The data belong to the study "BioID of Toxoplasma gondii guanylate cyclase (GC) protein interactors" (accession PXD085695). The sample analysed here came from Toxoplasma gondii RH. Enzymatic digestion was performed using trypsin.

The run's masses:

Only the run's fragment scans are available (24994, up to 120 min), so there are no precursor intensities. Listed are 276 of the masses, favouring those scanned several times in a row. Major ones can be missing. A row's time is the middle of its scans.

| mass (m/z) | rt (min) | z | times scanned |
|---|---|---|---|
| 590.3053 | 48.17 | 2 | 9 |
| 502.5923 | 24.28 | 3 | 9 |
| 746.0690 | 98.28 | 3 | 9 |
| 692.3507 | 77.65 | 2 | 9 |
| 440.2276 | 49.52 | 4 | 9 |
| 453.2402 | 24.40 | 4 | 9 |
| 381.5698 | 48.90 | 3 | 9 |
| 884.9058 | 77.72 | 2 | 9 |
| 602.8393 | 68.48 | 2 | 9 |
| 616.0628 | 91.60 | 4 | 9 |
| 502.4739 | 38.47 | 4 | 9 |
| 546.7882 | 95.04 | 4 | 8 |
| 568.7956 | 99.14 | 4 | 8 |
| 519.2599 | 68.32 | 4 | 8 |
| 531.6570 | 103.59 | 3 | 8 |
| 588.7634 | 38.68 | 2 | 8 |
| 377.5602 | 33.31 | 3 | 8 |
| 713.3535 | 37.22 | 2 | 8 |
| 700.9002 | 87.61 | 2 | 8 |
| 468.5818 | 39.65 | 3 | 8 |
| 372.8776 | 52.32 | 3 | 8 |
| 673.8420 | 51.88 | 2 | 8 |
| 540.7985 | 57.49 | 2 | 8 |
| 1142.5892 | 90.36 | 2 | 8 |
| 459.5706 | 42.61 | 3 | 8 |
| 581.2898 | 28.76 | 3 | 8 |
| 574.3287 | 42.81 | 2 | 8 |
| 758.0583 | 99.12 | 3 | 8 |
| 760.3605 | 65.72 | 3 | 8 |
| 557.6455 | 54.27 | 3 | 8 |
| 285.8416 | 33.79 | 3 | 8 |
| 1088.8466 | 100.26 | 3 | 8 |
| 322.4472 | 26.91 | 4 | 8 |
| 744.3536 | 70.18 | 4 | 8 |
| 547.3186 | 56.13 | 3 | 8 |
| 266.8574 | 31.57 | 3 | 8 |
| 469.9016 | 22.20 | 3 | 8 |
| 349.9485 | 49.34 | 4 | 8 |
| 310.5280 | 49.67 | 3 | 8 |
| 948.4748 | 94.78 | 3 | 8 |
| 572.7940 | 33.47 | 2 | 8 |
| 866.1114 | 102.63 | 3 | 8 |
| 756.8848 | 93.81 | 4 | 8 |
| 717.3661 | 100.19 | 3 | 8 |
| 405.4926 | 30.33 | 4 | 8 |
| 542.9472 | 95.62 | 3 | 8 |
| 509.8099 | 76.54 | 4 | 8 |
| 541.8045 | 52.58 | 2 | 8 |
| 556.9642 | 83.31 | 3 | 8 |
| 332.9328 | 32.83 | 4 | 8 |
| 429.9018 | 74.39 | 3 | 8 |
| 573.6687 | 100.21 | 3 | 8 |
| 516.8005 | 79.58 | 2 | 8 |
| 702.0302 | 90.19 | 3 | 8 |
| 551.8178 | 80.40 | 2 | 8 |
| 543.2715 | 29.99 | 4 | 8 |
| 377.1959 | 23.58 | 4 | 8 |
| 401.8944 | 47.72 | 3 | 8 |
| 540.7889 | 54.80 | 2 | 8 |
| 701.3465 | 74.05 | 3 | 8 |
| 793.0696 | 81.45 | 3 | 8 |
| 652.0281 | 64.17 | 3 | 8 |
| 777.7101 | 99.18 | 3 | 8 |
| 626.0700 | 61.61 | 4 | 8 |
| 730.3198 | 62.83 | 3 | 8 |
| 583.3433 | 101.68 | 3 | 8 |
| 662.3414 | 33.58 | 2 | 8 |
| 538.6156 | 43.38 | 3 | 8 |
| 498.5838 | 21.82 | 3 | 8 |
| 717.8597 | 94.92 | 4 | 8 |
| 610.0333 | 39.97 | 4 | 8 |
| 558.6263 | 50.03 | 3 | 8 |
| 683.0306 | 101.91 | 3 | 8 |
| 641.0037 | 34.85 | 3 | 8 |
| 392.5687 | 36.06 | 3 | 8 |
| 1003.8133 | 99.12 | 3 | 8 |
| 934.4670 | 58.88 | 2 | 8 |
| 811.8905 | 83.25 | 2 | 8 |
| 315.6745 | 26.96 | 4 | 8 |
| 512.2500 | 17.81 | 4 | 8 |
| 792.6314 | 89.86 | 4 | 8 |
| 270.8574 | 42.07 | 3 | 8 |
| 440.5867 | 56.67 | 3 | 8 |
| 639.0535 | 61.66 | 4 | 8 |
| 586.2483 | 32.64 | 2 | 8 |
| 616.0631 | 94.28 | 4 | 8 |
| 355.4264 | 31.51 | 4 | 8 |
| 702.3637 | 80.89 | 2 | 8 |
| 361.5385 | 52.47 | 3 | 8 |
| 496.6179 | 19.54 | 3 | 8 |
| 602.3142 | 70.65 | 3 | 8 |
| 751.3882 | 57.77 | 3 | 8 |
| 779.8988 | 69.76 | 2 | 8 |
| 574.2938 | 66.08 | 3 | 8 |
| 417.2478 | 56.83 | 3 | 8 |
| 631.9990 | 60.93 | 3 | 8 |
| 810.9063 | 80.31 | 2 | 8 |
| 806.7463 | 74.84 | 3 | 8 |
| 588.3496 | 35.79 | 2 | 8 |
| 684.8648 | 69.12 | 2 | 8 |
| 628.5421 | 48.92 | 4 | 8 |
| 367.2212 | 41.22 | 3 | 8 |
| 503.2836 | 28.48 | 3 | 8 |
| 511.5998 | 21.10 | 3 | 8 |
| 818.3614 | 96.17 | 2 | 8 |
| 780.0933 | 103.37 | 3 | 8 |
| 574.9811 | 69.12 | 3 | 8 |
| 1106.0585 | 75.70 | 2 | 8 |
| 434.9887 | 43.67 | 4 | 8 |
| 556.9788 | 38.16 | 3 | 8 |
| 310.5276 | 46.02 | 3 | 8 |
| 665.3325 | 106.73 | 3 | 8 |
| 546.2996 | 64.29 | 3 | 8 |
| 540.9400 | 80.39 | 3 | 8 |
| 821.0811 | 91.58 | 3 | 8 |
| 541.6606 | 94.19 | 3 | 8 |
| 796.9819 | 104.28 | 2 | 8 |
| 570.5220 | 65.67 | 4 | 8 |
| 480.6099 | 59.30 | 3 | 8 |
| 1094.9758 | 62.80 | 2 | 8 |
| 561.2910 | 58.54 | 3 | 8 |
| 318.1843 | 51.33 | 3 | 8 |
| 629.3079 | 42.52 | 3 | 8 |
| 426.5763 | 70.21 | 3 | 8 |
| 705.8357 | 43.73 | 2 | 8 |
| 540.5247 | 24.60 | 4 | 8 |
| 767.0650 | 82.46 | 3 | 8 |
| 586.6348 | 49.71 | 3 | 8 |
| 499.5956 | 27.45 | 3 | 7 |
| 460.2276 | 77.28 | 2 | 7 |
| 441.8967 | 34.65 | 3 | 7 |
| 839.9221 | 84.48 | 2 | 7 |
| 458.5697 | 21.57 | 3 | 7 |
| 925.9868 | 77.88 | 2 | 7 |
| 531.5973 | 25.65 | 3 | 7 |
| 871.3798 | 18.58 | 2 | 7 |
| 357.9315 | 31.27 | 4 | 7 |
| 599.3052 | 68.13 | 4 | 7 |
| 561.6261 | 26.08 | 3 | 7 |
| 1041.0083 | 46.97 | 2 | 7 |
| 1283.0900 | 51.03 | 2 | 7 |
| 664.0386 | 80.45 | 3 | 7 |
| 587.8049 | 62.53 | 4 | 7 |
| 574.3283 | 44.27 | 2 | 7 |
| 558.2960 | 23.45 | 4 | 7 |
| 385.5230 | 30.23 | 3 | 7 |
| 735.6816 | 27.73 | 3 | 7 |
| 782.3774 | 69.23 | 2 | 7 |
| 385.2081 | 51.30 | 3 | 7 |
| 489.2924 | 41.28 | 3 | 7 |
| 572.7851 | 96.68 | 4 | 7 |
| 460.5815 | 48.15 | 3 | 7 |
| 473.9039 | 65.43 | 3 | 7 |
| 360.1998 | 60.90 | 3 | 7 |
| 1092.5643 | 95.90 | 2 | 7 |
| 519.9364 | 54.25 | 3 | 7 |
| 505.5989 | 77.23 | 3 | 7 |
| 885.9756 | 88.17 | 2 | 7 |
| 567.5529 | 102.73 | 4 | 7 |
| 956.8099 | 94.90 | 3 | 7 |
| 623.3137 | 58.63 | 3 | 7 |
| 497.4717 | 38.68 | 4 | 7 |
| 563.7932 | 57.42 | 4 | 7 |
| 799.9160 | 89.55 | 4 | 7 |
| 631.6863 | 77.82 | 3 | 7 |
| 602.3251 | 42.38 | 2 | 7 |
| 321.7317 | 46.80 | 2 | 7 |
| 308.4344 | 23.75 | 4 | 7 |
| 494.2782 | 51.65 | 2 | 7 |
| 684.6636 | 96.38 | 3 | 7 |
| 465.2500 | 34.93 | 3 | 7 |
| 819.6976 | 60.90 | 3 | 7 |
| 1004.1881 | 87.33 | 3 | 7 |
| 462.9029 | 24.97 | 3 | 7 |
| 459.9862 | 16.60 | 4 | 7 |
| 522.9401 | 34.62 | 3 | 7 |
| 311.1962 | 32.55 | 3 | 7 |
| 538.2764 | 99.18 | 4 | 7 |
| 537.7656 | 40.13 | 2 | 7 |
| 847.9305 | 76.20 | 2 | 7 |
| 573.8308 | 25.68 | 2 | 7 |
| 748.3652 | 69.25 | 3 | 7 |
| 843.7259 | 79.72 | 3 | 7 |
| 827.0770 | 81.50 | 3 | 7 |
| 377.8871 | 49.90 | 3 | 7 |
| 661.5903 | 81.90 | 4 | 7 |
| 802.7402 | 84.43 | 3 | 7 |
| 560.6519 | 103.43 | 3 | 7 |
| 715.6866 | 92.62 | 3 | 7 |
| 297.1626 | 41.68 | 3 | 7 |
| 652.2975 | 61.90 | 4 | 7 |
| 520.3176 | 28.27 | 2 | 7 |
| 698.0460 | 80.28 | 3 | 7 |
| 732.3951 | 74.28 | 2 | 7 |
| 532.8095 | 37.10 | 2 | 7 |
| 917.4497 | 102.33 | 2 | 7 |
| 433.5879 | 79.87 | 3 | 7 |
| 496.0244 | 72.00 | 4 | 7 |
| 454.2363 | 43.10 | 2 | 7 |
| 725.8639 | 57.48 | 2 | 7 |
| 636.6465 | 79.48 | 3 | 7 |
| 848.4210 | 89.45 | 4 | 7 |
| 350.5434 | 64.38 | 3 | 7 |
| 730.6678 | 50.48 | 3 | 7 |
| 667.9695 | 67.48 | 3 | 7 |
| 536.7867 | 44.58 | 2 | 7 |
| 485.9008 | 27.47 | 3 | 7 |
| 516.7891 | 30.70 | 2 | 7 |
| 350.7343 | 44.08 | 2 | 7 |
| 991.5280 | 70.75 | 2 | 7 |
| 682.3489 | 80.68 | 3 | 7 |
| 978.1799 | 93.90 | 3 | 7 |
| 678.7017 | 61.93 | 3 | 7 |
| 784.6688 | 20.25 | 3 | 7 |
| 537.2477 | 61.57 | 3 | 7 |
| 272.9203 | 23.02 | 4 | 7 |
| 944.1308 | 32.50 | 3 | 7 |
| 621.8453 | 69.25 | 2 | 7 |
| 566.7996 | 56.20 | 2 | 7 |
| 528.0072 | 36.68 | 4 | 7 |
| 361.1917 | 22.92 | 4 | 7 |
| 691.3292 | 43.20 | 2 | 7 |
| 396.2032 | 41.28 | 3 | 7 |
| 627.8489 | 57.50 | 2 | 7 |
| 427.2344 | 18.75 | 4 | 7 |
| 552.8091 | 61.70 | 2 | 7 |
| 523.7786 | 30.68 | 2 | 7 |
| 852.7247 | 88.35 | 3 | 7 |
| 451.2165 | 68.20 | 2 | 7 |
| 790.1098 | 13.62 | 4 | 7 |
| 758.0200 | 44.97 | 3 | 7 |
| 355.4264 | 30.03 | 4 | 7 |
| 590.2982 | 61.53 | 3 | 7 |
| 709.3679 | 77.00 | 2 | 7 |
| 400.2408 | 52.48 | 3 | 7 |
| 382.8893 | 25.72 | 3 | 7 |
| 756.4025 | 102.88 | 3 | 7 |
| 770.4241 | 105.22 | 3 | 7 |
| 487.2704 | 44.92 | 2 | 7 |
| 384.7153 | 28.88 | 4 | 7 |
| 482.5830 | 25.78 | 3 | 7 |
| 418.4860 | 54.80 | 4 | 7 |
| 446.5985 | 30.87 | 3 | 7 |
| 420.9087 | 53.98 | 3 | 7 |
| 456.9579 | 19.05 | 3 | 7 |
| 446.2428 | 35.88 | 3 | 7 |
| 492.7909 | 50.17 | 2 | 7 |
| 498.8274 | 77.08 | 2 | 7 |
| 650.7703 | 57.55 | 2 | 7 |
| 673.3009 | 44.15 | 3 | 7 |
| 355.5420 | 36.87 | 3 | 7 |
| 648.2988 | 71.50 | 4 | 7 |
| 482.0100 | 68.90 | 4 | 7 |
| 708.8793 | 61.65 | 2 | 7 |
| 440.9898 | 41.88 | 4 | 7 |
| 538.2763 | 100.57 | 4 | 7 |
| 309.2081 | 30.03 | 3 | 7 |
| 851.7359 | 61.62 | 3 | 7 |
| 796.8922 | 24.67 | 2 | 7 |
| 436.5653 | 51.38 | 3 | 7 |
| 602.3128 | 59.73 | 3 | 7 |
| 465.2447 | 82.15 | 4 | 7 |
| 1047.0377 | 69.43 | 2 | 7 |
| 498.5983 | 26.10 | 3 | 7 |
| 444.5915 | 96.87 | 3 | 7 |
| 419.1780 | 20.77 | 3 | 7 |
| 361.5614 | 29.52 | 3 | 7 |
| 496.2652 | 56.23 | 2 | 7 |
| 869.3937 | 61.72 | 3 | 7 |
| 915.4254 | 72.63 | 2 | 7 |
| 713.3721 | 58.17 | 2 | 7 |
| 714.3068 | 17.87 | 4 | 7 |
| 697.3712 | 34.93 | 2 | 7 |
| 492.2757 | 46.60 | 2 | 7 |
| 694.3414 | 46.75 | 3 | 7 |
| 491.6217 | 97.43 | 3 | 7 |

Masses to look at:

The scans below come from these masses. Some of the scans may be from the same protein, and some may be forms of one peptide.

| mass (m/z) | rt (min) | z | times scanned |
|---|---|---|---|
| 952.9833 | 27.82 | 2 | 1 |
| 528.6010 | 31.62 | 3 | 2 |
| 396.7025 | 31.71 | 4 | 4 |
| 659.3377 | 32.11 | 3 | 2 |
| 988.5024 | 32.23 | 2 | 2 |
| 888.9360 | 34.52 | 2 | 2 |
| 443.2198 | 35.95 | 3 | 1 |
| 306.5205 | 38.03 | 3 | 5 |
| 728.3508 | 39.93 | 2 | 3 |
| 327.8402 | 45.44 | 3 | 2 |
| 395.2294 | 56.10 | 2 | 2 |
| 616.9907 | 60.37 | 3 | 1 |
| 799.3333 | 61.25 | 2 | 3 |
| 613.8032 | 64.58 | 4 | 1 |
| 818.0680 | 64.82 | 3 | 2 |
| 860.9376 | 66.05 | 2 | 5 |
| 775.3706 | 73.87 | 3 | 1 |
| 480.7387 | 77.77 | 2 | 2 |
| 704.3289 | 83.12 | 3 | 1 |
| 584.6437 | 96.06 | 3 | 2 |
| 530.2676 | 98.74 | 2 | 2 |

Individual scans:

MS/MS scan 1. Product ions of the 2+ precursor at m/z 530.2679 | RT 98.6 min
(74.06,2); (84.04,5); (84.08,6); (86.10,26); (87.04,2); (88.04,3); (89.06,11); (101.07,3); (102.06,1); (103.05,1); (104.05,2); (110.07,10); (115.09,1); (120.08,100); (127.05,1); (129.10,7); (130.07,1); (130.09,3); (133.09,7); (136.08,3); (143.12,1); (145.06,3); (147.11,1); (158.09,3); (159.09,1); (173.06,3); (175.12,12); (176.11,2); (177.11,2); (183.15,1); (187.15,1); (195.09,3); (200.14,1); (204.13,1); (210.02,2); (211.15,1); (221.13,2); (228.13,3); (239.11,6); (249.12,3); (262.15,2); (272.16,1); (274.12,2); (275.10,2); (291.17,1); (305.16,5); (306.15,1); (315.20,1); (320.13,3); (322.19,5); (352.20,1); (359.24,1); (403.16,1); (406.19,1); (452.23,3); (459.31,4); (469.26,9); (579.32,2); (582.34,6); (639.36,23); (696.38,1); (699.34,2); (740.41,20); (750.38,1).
Matches: {"DGFTGLFFR": 0.99}
Source protein: Mitochondrial carrier domain-containing protein (BN1205_039580, B6KP76)
Fragment annotation: 120.08 F immonium, 86.10 L/I immonium, 639.36 y5, 740.41 y6, 175.12 y1, 469.26 y3, 582.34 y4, 305.16 y2-NH3, 322.19 y2, 158.09 y1-NH3, 249.12 internal FT, 88.04 a1, 452.23 y3-NH3, 173.06 b2, 145.06 a2, 320.13 b3, 74.06 T immonium, 221.13 internal FT-CO, 272.16 internal TGL, 306.15 internal GFT, 403.16 b4-H2O

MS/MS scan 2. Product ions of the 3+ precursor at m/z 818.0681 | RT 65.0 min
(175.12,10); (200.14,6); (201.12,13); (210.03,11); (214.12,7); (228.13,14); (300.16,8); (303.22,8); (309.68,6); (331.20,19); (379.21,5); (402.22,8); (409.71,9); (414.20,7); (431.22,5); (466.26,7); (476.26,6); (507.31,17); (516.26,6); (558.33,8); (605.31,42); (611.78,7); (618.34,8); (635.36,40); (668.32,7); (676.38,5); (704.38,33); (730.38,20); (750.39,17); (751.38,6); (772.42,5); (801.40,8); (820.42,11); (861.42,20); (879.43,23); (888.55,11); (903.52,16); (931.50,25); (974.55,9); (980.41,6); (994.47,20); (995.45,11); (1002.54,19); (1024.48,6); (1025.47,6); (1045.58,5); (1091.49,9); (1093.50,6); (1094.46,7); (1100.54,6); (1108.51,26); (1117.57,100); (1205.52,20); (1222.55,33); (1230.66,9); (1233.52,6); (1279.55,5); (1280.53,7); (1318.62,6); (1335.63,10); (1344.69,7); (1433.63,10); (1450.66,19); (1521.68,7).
Matches: {"GRVYEVNLADLNNDEDQGFRK": 0.99}
Source protein: Small ribosomal subunit protein eS1 (BN1205_022930, B9PGG2)
Fragment annotation: 1117.57 b10, 605.31 b5, 635.36 y5, 704.38 b6, 1222.55 y10, 1108.51 y9, 931.50 b8, 879.43 y7, 994.47 y8, 1205.52 y10-NH3, 861.42 y7-H2O, 1450.66 y12, 1002.54 b9, 507.31 y4, 750.39 y6, 228.13 internal NL, 1335.63 y11, 1433.63 y12-NH3, 409.71 b7++, 1091.49 y9-NH3, 974.55 a9, 1230.66 b11, 300.16 internal LAD, 801.40 b7-NH3, 618.34 y5-NH3, 303.22 y2, 414.20 internal NLAD, 466.26 b8++, 611.78 y10++, 1344.69 b12, 214.12 internal VN, 668.32 y11++, 1521.68 y13, 1100.54 b10-NH3, 476.26 b4, 309.68 y5-NH3++, 200.14 internal NL-CO, 1318.62 y11-NH3, 431.22 y7-H2O++, 676.38 a6

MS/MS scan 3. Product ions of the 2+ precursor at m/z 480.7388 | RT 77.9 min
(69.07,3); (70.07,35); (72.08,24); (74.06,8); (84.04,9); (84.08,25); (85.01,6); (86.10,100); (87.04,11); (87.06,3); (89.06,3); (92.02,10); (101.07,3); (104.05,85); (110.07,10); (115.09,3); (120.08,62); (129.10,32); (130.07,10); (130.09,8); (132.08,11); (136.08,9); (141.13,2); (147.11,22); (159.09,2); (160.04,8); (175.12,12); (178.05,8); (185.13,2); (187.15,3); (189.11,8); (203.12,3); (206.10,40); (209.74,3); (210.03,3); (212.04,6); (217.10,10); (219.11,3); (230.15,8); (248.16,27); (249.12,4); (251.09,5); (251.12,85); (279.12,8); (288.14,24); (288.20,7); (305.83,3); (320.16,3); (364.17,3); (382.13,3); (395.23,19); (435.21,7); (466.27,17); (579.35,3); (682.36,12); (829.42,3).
Matches: {"MFCIAFTK": 0.99}
Source protein: Small ribosomal subunit protein eS1 (BN1205_022930, B9PGG2)
Fragment annotation: 86.10 L/I immonium, 251.12 a2, 104.05 M immonium, 120.08 F immonium, 129.10 y1-H2O, 248.16 y2, 84.08 K-NH3 immonium, 288.14 internal CIA, 147.11 y1, 395.23 y3, 466.27 y4, 682.36 y6, 217.10 internal CI, 130.09 y1-NH3, 279.12 b2, 230.15 y2-H2O, 74.06 T immonium, 189.11 internal CI-CO, 435.21 internal FCIA, 249.12 internal FT, 364.17 internal FCI, 382.13 b3, 579.35 y5, 219.11 internal AF, 320.16 internal AFT, 829.42 y7, 185.13 internal IA

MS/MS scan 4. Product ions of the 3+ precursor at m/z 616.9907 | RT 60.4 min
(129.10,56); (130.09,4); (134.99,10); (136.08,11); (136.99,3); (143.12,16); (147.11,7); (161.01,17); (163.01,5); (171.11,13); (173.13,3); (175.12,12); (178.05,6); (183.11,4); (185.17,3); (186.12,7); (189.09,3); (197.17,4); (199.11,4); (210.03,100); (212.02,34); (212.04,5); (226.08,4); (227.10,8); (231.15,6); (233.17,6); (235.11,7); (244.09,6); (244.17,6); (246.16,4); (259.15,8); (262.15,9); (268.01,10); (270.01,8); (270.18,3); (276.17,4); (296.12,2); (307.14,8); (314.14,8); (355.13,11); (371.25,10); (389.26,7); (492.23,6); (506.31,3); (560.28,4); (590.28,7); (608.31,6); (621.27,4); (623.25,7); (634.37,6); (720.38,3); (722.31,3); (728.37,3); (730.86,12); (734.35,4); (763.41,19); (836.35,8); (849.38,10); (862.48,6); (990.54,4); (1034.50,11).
Matches: {"KFIPESIGKDIENAC[Carbamidomethyl]K": 0.99}
Source protein: Small ribosomal subunit protein eS1 (BN1205_022930, B9PGG2)
Fragment annotation: 129.10 y1-H2O, 730.86 y13++, 1034.50 y9, 371.25 b3-H2O, 849.38 y7, 314.14 internal PES, 259.15 b2-NH3, 307.14 y2, 186.12 b3-H2O++, 389.26 b3, 147.11 y1, 492.23 y4, 276.17 b2, 734.35 y6, 621.27 y5, 130.09 y1-NH3, 296.12 internal PES-H2O

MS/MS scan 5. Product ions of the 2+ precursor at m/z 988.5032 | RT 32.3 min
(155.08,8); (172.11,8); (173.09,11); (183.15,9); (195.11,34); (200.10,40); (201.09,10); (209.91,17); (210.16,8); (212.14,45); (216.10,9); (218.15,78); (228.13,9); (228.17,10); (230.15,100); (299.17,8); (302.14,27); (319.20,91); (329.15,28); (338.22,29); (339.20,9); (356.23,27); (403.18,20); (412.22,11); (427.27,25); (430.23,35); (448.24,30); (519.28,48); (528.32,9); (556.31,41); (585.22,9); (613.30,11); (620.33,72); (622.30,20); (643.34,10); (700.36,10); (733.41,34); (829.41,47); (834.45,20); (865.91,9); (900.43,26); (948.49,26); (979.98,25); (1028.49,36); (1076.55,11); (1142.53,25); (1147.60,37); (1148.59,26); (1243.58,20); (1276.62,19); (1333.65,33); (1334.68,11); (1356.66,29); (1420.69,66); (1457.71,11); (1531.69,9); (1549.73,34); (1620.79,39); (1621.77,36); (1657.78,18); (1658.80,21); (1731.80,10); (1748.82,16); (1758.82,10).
Matches: {"KVQAESGEAQNTLTAETKA": 0.99}
Source protein: Small ribosomal subunit protein eS1 (BN1205_022930, B9PGG2)
Fragment annotation: 230.15 internal TK, 319.20 y3, 218.15 y2, 620.33 y6, 1420.69 y14, 519.28 y5, 829.41 b8, 212.14 internal TK-H2O, 556.31 b5, 200.10 internal QA, 1620.79 y16, 1147.60 y11, 1028.49 b10, 430.23 y4-H2O, 1549.73 y15, 733.41 y7, 1333.65 y13, 448.24 y4, 338.22 b3-H2O, 1356.66 b13, 329.15 internal QAE, 302.14 internal TAE, 356.23 b3, 948.49 y9, 900.43 b9, 1142.53 b11, 427.27 b4, 979.98 precursor-NH3++, 1658.80 b16 M+1, 403.18 internal TAET, 622.30 b12++, 834.45 y8, 1243.58 b12, 1276.62 y12, 1657.78 b16, 1748.82 y17, 173.09 internal TA, 1076.55 y10, 1457.71 b14, 613.30 b12-H2O++, 643.34 b6, 700.36 b7, 201.09 internal AE, 1758.82 b17, 1731.80 y17-NH3, 228.17 b2, 865.91 y17-H2O++, 228.13 internal VQ, 216.10 internal NT, 339.20 b3-NH3, 528.32 a5, 210.16 b2-H2O, 299.17 internal VQA, 172.11 internal QA-CO, 155.08 internal TA-H2O

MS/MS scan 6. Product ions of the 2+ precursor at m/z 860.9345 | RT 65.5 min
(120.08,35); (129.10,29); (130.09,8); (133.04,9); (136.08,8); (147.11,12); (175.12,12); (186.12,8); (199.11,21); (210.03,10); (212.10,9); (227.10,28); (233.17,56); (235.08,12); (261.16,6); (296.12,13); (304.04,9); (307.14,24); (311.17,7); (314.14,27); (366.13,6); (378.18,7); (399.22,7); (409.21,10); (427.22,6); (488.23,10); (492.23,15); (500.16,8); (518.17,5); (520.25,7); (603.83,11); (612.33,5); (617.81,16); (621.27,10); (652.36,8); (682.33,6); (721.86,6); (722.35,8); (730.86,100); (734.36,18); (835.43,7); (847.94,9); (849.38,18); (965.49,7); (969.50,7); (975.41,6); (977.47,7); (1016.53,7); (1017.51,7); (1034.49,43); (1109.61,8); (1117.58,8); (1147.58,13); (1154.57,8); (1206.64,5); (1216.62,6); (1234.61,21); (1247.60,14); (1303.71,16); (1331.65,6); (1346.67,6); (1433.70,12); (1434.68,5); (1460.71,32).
Compared with scan 4, the neutral mass is about 128.10 Da lighter. The peaks in common include scan 4's y1, y2, y4, y5, y6, y7, y9 and y13++. Moved by the same mass: that scan's b3 to 261.16 (b2 here).
Matches: {"FIPESIGKDIENAC[Carbamidomethyl]K": 0.99}
Source protein: Small ribosomal subunit protein eS1 (BN1205_022930, B9PGG2)
Fragment annotation: 730.86 y13++, 233.17 a2, 1034.49 y9, 120.08 F immonium, 1460.71 y13, 129.10 y1-H2O, 227.10 internal PE, 314.14 internal PES, 307.14 y2, 199.11 internal PE-CO, 1234.61 y11, 849.38 y7, 734.36 y6, 617.81 y11++, 492.23 y4, 296.12 internal PES-H2O, 1147.58 y10, 147.11 y1, 621.27 y5, 133.04 C(cam) immonium, 722.35 y13-NH3++, 130.09 y1-NH3, 186.12 internal GK, 977.47 y8, 969.50 b9-H2O, 378.18 y3, 721.86 y13-H2O++, 682.33 y12++, 261.16 b2

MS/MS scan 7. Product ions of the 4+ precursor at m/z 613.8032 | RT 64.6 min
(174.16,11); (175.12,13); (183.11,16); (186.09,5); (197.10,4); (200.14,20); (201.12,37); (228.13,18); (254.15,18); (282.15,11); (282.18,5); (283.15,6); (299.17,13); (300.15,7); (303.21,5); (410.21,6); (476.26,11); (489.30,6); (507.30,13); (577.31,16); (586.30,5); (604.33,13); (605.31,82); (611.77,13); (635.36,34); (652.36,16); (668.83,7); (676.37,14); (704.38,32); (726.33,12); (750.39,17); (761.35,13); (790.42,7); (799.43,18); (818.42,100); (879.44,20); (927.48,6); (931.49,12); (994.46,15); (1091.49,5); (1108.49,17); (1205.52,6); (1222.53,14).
Same neutral mass as scan 2, at another charge and at about the same time. Recurring here: that scan's y4, y5, y6, y7, y8, y9, y10 and y10++.
Matches: {"GRVYEVNLADLNNDEDQGFRK": 0.99}
Source protein: Small ribosomal subunit protein eS1 (BN1205_022930, B9PGG2)
Fragment annotation: 818.42 b7, 605.31 b5, 635.36 y5, 704.38 b6, 879.44 y7, 200.14 internal NL-CO, 228.13 internal NL, 1108.49 y9, 750.39 y6, 577.31 a5, 994.46 y8, 676.37 a6, 1222.53 y10, 507.30 y4, 761.35 y13++, 299.17 internal NLA, 611.77 y10++, 931.49 b8, 476.26 b4, 790.42 a7, 300.15 internal LAD, 1205.52 y10-NH3, 1091.49 y9-NH3, 303.21 y2, 186.09 internal QG, 197.10 b2-NH3

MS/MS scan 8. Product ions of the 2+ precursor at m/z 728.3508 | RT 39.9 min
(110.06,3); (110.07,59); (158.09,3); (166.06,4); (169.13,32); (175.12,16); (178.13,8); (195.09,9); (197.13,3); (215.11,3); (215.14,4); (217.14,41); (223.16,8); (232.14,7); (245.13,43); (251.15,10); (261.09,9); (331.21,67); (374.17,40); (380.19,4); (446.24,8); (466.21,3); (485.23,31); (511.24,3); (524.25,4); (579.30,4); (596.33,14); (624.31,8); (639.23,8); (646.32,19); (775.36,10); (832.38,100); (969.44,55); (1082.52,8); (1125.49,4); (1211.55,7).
Matches: {"LMELHGEAEDVGR": 0.99}
Source protein: Small ribosomal subunit protein eS1 (BN1205_022930, B9PGG2)
Fragment annotation: 832.38 y8, 331.21 y3, 110.07 H immonium, 969.44 y9, 245.13 b2, 217.14 a2, 374.17 b3, 485.23 y9++, 646.32 y6, 175.12 y1, 596.33 a5, 775.36 y7, 251.15 internal LH, 261.09 internal ME, 195.09 internal HG, 1082.52 y10, 624.31 b5, 446.24 y4, 223.16 internal LH-CO, 232.14 y2, 1211.55 y11, 1125.49 b10, 511.24 internal MELH, 158.09 y1-NH3, 215.11 y2-NH3

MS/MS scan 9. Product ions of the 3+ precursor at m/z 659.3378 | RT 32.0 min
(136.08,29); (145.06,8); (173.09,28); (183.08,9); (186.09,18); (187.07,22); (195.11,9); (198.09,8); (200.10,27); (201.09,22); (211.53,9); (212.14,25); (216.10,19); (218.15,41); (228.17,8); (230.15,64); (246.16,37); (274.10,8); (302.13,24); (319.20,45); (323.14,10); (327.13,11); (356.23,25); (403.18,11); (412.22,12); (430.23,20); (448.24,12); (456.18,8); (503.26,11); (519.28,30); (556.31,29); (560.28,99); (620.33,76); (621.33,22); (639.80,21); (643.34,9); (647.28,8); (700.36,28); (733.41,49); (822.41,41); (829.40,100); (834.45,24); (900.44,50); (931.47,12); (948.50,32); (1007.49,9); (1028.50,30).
Same neutral mass as scan 5, in a different charge state and at about the same time. Shared peaks include that scan's y2, y3, y4, y5, y6, y7, y8 and y9.
Matches: {"KVQAESGEAQNTLTAETKA": 0.99}
Source protein: Small ribosomal subunit protein eS1 (BN1205_022930, B9PGG2)
Fragment annotation: 829.40 b8, 620.33 y6, 230.15 internal TK, 900.44 b9, 733.41 y7, 319.20 y3, 218.15 y2, 948.50 y9, 1028.50 b10, 519.28 y5, 556.31 b5, 173.09 internal TA, 700.36 b7, 200.10 internal QA, 356.23 b3, 212.14 internal TK-H2O, 834.45 y8, 302.13 internal TAE, 201.09 internal AE, 187.07 internal GE, 430.23 y4-H2O, 216.10 internal NT, 931.47 y9-NH3, 448.24 y4, 403.18 internal TAET, 183.08 internal AE-H2O, 643.34 b6, 228.17 b2, 145.06 internal SG, 198.09 internal NT-H2O, 274.10 internal ESG

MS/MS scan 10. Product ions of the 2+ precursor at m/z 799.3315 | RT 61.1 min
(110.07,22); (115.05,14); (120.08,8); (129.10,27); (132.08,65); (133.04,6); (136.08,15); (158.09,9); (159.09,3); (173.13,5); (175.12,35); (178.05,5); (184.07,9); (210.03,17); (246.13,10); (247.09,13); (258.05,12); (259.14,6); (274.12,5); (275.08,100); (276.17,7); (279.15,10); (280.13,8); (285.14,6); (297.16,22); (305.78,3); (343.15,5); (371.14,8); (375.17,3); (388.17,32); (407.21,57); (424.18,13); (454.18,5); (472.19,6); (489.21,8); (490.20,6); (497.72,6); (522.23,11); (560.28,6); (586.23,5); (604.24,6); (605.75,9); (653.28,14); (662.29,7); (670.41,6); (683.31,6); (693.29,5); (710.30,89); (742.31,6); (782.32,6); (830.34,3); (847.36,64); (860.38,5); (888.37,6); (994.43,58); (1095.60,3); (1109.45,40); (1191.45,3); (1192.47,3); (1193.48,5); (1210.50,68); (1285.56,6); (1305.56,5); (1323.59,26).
Matches: {"NC[Carbamidomethyl]LTDFHGMDMTR": 0.99}
Source protein: Small ribosomal subunit protein eS1 (BN1205_022930, B9PGG2)
Fragment annotation: 275.08 b2, 710.30 y6, 1210.50 y10, 847.36 y7, 994.43 y8, 407.21 y3, 1109.45 y9, 175.12 y1, 388.17 b3, 1323.59 y11, 110.07 H immonium, 653.28 y5, 247.09 a2, 424.18 y7++, 258.05 b2-NH3, 522.23 y4, 246.13 internal C[Carbamidomethyl]L-CO, 158.09 y1-NH3, 605.75 y10++, 120.08 F immonium, 489.21 b4, 371.14 b3-NH3, 662.29 y11++, 276.17 y2, 497.72 y8++, 133.04 C(cam) immonium, 472.19 b4-NH3, 888.37 b7, 259.14 y2-NH3, 742.31 y12++, 490.20 internal C[Carbamidomethyl]LTD, 285.14 internal FH, 604.24 b5, 274.12 internal C[Carbamidomethyl]L, 586.23 b5-H2O, 860.38 a7, 1193.48 y10-NH3, 1305.56 y11-H2O, 830.34 y7-NH3, 375.17 internal C[Carbamidomethyl]LT, 1191.45 b10

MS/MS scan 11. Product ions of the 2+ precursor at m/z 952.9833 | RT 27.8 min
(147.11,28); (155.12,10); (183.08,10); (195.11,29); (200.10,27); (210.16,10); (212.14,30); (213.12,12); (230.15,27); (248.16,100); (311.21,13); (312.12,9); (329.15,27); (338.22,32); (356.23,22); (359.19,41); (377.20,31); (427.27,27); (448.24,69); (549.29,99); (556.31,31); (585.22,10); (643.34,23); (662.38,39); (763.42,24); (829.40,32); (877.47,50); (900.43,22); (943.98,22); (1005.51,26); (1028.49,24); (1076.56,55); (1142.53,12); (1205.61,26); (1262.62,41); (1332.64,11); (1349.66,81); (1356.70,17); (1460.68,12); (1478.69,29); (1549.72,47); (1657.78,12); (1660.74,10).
Against scan 9, this peptide measures about 71.04 Da lighter. Shared peaks include that scan's b3, b5, b6, b8, b9 and b10. Moved by the same mass: scan 9's y2 to 147.11 (y1 here), y3 to 248.16 (y2 here), y4 to 377.20 (y3 here), y5 to 448.24 (y4 here), y6 to 549.29 (y5 here).
Matches: {"KVQAESGEAQNTLTAETK": 0.99}
Source protein: Small ribosomal subunit protein eS1 (BN1205_022930, B9PGG2)
Fragment annotation: 248.16 y2, 549.29 y5, 1349.66 y13, 448.24 y4, 1076.56 y10, 877.47 y8, 1549.72 y15, 1262.62 y12, 359.19 y3-H2O, 662.38 y6, 829.40 b8, 338.22 b3-H2O, 556.31 b5, 377.20 y3, 1478.69 y14, 147.11 y1, 329.15 internal QAE, 230.15 y2-H2O, 200.10 internal QA, 427.27 b4, 1205.61 y11, 1005.51 y9, 763.42 y7, 1028.49 b10, 643.34 b6, 900.43 b9, 943.98 precursor-H2O++, 356.23 b3, 1356.70 b13, 1657.78 b16, 1460.68 y14-H2O, 1142.53 b11, 1332.64 y13-NH3, 210.16 b2-H2O, 1660.74 y16-NH3

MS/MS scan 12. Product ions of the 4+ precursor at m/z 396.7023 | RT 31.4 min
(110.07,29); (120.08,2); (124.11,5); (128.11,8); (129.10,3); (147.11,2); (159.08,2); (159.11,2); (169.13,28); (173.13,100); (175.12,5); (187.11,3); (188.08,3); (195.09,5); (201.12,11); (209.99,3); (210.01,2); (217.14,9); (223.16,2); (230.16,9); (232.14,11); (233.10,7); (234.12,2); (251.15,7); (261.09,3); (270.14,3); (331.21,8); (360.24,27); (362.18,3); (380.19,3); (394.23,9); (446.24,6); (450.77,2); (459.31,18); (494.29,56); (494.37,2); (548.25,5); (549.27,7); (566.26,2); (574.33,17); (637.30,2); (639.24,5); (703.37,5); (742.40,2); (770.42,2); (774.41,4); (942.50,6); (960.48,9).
Relative to scan 8, this peptide measures about 128.09 Da heavier. Moved by the same mass: scan 8's y2 to 360.24 (y3 here), y3 to 459.31 (y4 here), y4 to 574.33 (y5 here), y6 to 774.41 (y7 here), y8 to 960.48 (y9 here).
Matches: {"LMELHGEAEDVGRK": 0.99}
Source protein: Small ribosomal subunit protein eS1 (BN1205_022930, B9PGG2)
Fragment annotation: 110.07 H immonium, 360.24 y3, 459.31 y4, 574.33 y5, 960.48 y9, 217.14 a2, 230.16 y4++, 549.27 y10++, 703.37 y6, 774.41 y7, 129.10 y1-H2O, 362.18 internal ELH-H2O, 380.19 internal ELH, 147.11 y1

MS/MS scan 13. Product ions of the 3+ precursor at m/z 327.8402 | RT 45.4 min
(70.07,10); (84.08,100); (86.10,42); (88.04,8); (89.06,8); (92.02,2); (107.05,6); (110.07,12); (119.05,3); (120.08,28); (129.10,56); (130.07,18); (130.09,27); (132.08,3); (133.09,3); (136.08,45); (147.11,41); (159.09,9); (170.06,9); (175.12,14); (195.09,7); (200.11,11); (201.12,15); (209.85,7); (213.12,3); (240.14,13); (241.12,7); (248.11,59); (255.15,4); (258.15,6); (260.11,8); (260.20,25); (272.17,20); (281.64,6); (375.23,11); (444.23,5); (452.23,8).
Matches: {"KEWYDLK": 0.99}
Source protein: Small ribosomal subunit protein eS1 (BN1205_022930, B9PGG2)
Fragment annotation: 84.08 K-NH3 immonium, 129.10 y1-H2O, 136.08 Y immonium, 86.10 L/I immonium, 147.11 y1, 130.09 y1-NH3, 260.20 y2, 240.14 b2-H2O, 375.23 y3, 159.09 W immonium, 88.04 D immonium, 241.12 b2-NH3, 258.15 b2, 444.23 b3

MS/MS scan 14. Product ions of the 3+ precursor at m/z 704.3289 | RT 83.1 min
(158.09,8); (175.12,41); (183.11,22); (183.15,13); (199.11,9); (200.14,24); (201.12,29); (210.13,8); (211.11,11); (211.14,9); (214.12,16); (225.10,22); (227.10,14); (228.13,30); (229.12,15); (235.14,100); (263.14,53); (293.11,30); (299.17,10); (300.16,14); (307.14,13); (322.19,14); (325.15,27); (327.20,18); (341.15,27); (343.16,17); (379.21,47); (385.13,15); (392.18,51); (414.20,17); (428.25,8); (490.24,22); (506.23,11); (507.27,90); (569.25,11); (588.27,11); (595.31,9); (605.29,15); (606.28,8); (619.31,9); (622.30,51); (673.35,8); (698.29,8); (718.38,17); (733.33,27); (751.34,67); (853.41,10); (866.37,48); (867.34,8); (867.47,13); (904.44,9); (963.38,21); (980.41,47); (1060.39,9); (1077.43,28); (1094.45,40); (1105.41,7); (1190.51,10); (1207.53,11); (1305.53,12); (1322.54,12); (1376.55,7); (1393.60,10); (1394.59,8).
Matches: {"VYEVNLADLNNDEDQGFR": 0.99}
Source protein: Small ribosomal subunit protein eS1 (BN1205_022930, B9PGG2)
Fragment annotation: 235.14 a2, 507.27 y4, 751.34 y6, 263.14 b2, 622.30 y5, 392.18 b3, 866.37 y7, 379.21 y3, 980.41 y8, 175.12 y1, 1094.45 y9, 228.13 internal NL, 293.11 internal YE, 201.12 internal EV-CO, 1077.43 y9-NH3, 325.15 internal EVN-H2O, 733.33 y6-H2O, 200.14 internal NL-CO, 490.24 y4-NH3, 963.38 y8-NH3, 327.20 internal VNL, 718.38 b6, 414.20 internal NLAD, 343.16 internal EVN, 214.12 internal VN, 605.29 b5, 229.12 internal EV, 300.16 internal LAD, 322.19 y2, 1305.53 y11-NH3, 1207.53 y10, 588.27 b5-NH3, 211.11 internal EV-H2O, 506.23 internal YEVN, 299.17 internal NLA, 1393.60 y12, 1190.51 y10-NH3, 904.44 b8, 158.09 y1-NH3

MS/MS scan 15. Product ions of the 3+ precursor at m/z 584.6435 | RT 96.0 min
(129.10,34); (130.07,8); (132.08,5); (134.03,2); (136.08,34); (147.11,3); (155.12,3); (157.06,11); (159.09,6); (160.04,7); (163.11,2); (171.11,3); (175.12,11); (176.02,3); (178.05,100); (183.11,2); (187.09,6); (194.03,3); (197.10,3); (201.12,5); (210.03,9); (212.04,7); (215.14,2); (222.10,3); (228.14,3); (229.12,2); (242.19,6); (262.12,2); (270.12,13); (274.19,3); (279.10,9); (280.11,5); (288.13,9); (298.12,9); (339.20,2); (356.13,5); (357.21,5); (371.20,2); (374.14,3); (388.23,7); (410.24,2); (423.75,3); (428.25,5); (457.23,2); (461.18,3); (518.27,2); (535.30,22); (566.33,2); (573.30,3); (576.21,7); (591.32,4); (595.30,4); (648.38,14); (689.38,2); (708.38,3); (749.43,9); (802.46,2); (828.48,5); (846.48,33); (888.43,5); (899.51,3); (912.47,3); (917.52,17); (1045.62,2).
Matches: {"EWYDLKAPTLFNVR": 0.99}
Source protein: Small ribosomal subunit protein eS1 (BN1205_022930, B9PGG2)
Fragment annotation: 136.08 Y immonium, 846.48 y7, 535.30 y4, 917.52 y8, 648.38 y5, 175.12 y1, 298.12 b2-H2O, 288.13 a2, 749.43 y6, 576.21 b4-H2O, 388.23 y3, 159.09 W immonium, 888.43 b7-H2O, 357.21 internal DLK, 828.48 y7-H2O, 428.25 internal DLKA, 423.75 y7++, 573.30 internal PTLFN, 899.51 y8-H2O, 274.19 y2, 461.18 b3-H2O, 371.20 y3-NH3, 1045.62 y9, 518.27 y4-NH3

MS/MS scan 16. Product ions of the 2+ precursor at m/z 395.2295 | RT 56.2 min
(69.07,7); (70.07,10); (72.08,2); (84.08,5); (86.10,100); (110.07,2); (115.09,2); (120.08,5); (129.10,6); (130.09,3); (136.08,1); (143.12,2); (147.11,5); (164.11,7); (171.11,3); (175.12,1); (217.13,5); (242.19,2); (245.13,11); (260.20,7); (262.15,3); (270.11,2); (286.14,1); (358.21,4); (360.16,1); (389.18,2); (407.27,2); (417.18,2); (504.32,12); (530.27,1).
Matches: {"IGDPFLK": 0.99}
Source protein: Small ribosomal subunit protein eS1 (BN1205_022930, B9PGG2)
Fragment annotation: 86.10 L/I immonium, 504.32 y4, 245.13 internal PF, 70.07 P immonium, 260.20 y2, 129.10 y1-H2O, 120.08 F immonium, 84.08 K-NH3 immonium, 217.13 internal PF-CO, 147.11 y1, 358.21 internal PFL, 171.11 b2, 130.09 y1-NH3, 417.18 internal GDPF, 270.11 internal GDP, 143.12 a2, 407.27 y3, 242.19 y2-H2O, 360.16 internal DPF, 530.27 b5, 286.14 b3

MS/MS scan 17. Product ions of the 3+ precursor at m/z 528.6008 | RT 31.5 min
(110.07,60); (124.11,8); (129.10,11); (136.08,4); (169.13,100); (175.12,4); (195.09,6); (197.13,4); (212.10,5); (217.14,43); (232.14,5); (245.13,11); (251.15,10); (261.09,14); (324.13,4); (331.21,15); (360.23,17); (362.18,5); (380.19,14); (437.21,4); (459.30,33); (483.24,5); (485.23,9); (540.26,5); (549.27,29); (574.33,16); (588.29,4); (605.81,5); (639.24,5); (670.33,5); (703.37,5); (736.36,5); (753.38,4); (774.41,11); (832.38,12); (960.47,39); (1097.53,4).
Same neutral mass as scan 12, in a different charge state and at about the same time. Recurring here: scan 12's y3, y4, y5, y6, y7, y9 and y10++.
Matches: {"LMELHGEAEDVGRK": 0.99}
Source protein: Small ribosomal subunit protein eS1 (BN1205_022930, B9PGG2)
Fragment annotation: 110.07 H immonium, 217.14 a2, 960.47 y9, 459.30 y4, 549.27 y10++, 360.23 y3, 574.33 y5, 380.19 internal ELH, 261.09 internal ME, 245.13 b2, 774.41 y7, 129.10 y1-H2O, 251.15 internal LH, 195.09 internal HG, 670.33 y12++, 703.37 y6, 605.81 y11++, 540.26 y10-H2O++, 362.18 internal ELH-H2O, 1097.53 y10, 437.21 internal ELHG, 324.13 internal HGE

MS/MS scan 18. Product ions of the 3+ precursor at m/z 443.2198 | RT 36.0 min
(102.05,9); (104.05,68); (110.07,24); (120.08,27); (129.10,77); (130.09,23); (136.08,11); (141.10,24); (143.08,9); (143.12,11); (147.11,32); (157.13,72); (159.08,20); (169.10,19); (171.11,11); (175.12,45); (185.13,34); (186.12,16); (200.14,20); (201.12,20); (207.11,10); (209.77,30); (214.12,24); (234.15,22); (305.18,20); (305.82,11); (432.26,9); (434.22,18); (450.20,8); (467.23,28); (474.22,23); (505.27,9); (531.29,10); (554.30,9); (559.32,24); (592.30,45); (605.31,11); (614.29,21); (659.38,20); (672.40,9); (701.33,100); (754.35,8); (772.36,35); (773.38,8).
Matches: {"KMMTIMSAEASK": 0.99}
Source protein: Small ribosomal subunit protein eS1 (BN1205_022930, B9PGG2)
Fragment annotation: 129.10 y1-H2O, 104.05 M immonium, 592.30 y6, 147.11 y1, 474.22 b4-H2O, 130.09 y1-NH3, 234.15 y2, 305.18 y3, 434.22 y4, 605.31 b5, 505.27 y5, 102.05 E immonium

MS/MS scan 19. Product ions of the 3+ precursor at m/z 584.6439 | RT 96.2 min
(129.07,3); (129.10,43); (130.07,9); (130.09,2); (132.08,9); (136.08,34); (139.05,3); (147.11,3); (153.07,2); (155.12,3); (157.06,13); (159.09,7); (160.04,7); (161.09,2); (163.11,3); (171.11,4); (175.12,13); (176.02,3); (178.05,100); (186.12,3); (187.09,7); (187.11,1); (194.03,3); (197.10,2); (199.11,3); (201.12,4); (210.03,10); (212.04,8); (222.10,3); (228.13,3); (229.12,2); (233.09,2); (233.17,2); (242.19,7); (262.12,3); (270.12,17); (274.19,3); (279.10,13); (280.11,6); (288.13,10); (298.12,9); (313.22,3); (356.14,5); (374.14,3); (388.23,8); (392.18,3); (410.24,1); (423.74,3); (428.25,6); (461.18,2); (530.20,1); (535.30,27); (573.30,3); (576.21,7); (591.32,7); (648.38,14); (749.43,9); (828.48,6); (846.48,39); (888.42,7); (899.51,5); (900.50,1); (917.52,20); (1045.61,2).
Same precursor as scan 15 and at about the same time. The peaks in common include scan 15's y3, y4, y5, y6, y7, y7++, y8 and y9.
Matches: {"EWYDLKAPTLFNVR": 0.99}
Source protein: Small ribosomal subunit protein eS1 (BN1205_022930, B9PGG2)
Fragment annotation: 846.48 y7, 136.08 Y immonium, 535.30 y4, 917.52 y8, 648.38 y5, 175.12 y1, 288.13 a2, 749.43 y6, 298.12 b2-H2O, 388.23 y3, 159.09 W immonium, 576.21 b4-H2O, 888.42 b7-H2O, 428.25 internal DLKA, 828.48 y7-H2O, 899.51 y8-H2O, 573.30 internal PTLFN, 313.22 internal LKA, 423.74 y7++, 392.18 internal YDL, 274.19 y2, 1045.61 y9, 461.18 b3-H2O, 900.50 y8-NH3

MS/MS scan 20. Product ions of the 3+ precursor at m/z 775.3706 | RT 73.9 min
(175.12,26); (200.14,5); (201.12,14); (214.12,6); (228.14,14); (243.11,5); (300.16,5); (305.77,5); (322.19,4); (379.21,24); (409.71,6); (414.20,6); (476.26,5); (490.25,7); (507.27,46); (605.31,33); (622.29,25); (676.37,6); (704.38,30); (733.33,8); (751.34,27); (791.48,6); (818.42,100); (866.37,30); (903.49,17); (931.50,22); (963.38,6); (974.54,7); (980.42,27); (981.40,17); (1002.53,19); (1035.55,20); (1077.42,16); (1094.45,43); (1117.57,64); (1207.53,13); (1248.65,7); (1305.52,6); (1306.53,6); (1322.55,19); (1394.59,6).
Against scan 2, the neutral mass is about 128.09 Da lighter. The peaks in common include scan 2's b4, b5, b6, b7++, b8, b9 and b10. Moved by the same mass: that scan's y2 to 175.12 (y1 here), y5 to 507.27 (y4 here), y6 to 622.29 (y5 here), y7 to 751.34 (y6 here), y8 to 866.37 (y7 here).
Matches: {"GRVYEVNLADLNNDEDQGFR": 0.99}
Source protein: Small ribosomal subunit protein eS1 (BN1205_022930, B9PGG2)
Fragment annotation: 818.42 b7, 1117.57 b10, 507.27 y4, 1094.45 y9, 605.31 b5, 866.37 y7, 704.38 b6, 751.34 y6, 980.42 y8, 175.12 y1, 622.29 y5, 379.21 y3, 931.50 b8, 1002.53 b9, 1322.55 y11, 1077.42 y9-NH3, 228.14 internal NL, 1207.53 y10, 733.33 y6-H2O, 490.25 y4-NH3, 974.54 a9, 1306.53 y11-NH3 M+1, 1305.52 y11-NH3, 414.20 internal NLAD, 963.38 y8-NH3, 409.71 b7++, 214.12 internal VN, 676.37 a6, 200.14 internal NL-CO, 476.26 b4, 300.16 internal LAD, 322.19 y2

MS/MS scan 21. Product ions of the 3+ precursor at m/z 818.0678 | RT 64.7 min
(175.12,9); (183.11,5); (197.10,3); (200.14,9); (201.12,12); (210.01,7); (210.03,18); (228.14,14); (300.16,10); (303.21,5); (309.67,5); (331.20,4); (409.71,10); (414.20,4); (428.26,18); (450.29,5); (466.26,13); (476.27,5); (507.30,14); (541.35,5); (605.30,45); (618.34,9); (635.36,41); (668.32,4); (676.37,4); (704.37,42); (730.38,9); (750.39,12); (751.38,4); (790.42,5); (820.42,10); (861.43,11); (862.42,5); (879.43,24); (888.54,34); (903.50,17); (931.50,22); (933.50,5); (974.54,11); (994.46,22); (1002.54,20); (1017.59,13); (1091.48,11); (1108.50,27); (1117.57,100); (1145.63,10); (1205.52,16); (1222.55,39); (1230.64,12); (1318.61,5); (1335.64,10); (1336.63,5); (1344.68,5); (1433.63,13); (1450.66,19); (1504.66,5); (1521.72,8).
The same precursor as scan 2 and at about the same time. Recurring here: that scan's y6, y7, y8, y9, y10, y11, y11++ and y12.
Matches: {"GRVYEVNLADLNNDEDQGFRK": 0.99}
Source protein: Small ribosomal subunit protein eS1 (BN1205_022930, B9PGG2)
Fragment annotation: 1117.57 b10, 605.30 b5, 704.37 b6, 635.36 y5, 1222.55 y10, 1108.50 y9, 879.43 y7, 994.46 y8, 931.50 b8, 1002.54 b9, 1450.66 y12, 1205.52 y10-NH3, 228.14 internal NL, 507.30 y4, 1433.63 y12-NH3, 466.26 b8++, 750.39 y6, 1230.64 b11, 861.43 y7-H2O, 1091.48 y9-NH3, 974.54 a9, 1335.64 y11, 409.71 b7++, 300.16 internal LAD, 200.14 internal NL-CO, 618.34 y5-NH3, 1344.68 b12, 309.67 y5-NH3++, 1318.61 y11-NH3, 862.42 y7-NH3, 476.27 b4, 303.21 y2, 450.29 y3, 1504.66 y13-NH3, 668.32 y11++, 414.20 internal NLAD, 197.10 b2-NH3
Likely interfering peptide: LSQYQEPLHLPGVR [z=2] - 175.12 y1, 201.12 b2, 428.26 y4, 541.35 y5, 888.54 y8, 1017.59 y9

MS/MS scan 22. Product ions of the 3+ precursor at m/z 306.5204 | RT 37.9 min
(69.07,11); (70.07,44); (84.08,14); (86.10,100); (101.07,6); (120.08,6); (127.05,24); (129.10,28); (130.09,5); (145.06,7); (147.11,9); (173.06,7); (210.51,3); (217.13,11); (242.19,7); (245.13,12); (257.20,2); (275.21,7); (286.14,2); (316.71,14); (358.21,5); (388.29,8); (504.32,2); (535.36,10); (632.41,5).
Against scan 16, the neutral mass is about 128.09 Da heavier. The peaks in common include that scan's b3 and y1. Moved by the same mass: that scan's y2 to 388.29 (y3 here), y3 to 535.36 (y4 here), y4 to 632.41 (y5 here).
Matches: {"IGDPFLKK": 0.99}
Source protein: Small ribosomal subunit protein eS1 (BN1205_022930, B9PGG2)
Fragment annotation: 86.10 L/I immonium, 70.07 P immonium, 129.10 y1-H2O, 84.08 K-NH3 immonium, 316.71 y5++, 245.13 internal PF, 217.13 internal PF-CO, 535.36 y4, 147.11 y1, 388.29 y3, 173.06 internal GD, 242.19 internal LK, 275.21 y2, 145.06 internal GD-CO, 120.08 F immonium, 632.41 y5, 358.21 internal PFL, 130.09 y1-NH3, 257.20 y2-H2O, 286.14 b3

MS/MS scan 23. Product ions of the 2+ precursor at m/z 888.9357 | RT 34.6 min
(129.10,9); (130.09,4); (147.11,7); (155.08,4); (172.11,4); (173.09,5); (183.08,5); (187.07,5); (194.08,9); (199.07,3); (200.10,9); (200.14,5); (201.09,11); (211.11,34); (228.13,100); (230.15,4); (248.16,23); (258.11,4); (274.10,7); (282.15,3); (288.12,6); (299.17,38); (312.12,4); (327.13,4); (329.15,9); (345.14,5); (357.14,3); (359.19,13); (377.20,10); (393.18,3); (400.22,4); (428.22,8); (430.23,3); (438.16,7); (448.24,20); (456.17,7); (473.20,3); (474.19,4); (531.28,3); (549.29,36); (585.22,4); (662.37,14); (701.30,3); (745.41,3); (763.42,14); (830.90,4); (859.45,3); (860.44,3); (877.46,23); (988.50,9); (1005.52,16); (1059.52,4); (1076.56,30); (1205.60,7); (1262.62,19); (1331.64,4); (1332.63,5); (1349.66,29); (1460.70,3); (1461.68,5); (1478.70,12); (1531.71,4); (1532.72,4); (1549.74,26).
Compared with scan 11, this peptide measures about 128.10 Da lighter. The peaks in common include that scan's y8, y9, y10, y11, y12, y13, y14 and y15. Shifted by that mass: that scan's b3 to 228.13 (b2 here), b4 to 299.17 (b3 here), b5 to 428.22 (b4 here).
Matches: {"VQAESGEAQNTLTAETK": 0.99}
Source protein: Small ribosomal subunit protein eS1 (BN1205_022930, B9PGG2)
Fragment annotation: 228.13 b2, 299.17 b3, 549.29 y5, 211.11 b2-NH3, 1076.56 y10, 1349.66 y13, 1549.74 y15, 248.16 y2, 877.46 y8, 448.24 y4, 1262.62 y12, 1005.52 y9, 763.42 y7, 662.37 y6, 359.19 y3-H2O, 1478.70 y14, 201.09 internal AE, 377.20 y3, 988.50 y9-NH3, 329.15 internal QAE, 200.10 internal QA, 129.10 y1-H2O, 428.22 b4, 147.11 y1, 1205.60 y11, 274.10 internal ESG, 288.12 internal AES, 200.14 a2, 173.09 internal TA, 183.08 internal AE-H2O, 187.07 internal GE, 345.14 internal AESG, 1332.63 y13-NH3, 1461.68 y14-NH3, 1532.72 y15-NH3, 1331.64 y13-H2O, 230.15 y2-H2O, 130.09 y1-NH3, 400.22 a4, 172.11 internal QA-CO, 258.11 internal GEA, 155.08 internal TA-H2O, 282.15 b3-NH3, 859.45 y8-H2O, 430.23 y4-H2O, 531.28 y5-H2O, 860.44 y8-NH3, 1460.70 y14-H2O, 745.41 y7-H2O

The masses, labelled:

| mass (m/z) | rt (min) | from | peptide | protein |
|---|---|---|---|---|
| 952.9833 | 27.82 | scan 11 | KVQAESGEAQNTLTAETK | Small ribosomal subunit protein eS1 (B9PGG2) |
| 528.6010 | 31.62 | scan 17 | LMELHGEAEDVGRK | Small ribosomal subunit protein eS1 (B9PGG2) |
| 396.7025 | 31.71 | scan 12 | LMELHGEAEDVGRK | Small ribosomal subunit protein eS1 (B9PGG2) |
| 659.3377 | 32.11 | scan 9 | KVQAESGEAQNTLTAETKA | Small ribosomal subunit protein eS1 (B9PGG2) |
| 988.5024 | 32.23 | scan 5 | KVQAESGEAQNTLTAETKA | Small ribosomal subunit protein eS1 (B9PGG2) |
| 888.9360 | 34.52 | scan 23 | VQAESGEAQNTLTAETK | Small ribosomal subunit protein eS1 (B9PGG2) |
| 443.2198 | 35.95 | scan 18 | KMMTIMSAEASK | Small ribosomal subunit protein eS1 (B9PGG2) |
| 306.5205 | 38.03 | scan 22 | IGDPFLKK | Small ribosomal subunit protein eS1 (B9PGG2) |
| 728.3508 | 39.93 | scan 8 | LMELHGEAEDVGR | Small ribosomal subunit protein eS1 (B9PGG2) |
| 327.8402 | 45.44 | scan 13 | KEWYDLK | Small ribosomal subunit protein eS1 (B9PGG2) |
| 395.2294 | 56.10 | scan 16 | IGDPFLK | Small ribosomal subunit protein eS1 (B9PGG2) |
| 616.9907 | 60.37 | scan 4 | KFIPESIGKDIENAC[Carbamidomethyl]K | Small ribosomal subunit protein eS1 (B9PGG2) |
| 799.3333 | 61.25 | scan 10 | NC[Carbamidomethyl]LTDFHGMDMTR | Small ribosomal subunit protein eS1 (B9PGG2) |
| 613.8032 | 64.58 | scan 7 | GRVYEVNLADLNNDEDQGFRK | Small ribosomal subunit protein eS1 (B9PGG2) |
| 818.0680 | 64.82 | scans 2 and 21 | GRVYEVNLADLNNDEDQGFRK | Small ribosomal subunit protein eS1 (B9PGG2) |
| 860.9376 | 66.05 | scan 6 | FIPESIGKDIENAC[Carbamidomethyl]K | Small ribosomal subunit protein eS1 (B9PGG2) |
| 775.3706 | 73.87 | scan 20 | GRVYEVNLADLNNDEDQGFR | Small ribosomal subunit protein eS1 (B9PGG2) |
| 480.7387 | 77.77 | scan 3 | MFCIAFTK | Small ribosomal subunit protein eS1 (B9PGG2) |
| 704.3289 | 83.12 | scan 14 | VYEVNLADLNNDEDQGFR | Small ribosomal subunit protein eS1 (B9PGG2) |
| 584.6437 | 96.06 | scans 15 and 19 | EWYDLKAPTLFNVR | Small ribosomal subunit protein eS1 (B9PGG2) |
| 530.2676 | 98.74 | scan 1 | DGFTGLFFR | Mitochondrial carrier domain-containing protein (B6KP76) |

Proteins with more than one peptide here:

- Scans 2, 3, 4, 5, 6, 7, 8, 9, 10, 11, 12, 13, 14, 15, 16, 17, 18, 19, 20, 21, 22 and 23: 17 peptides of Small ribosomal subunit protein eS1 (BN1205_022930, B9PGG2). These scans cover residues 20-41, 63-83, 95-107, 137-144, 167-178, 187-202 and 228-259 of its 259 residues.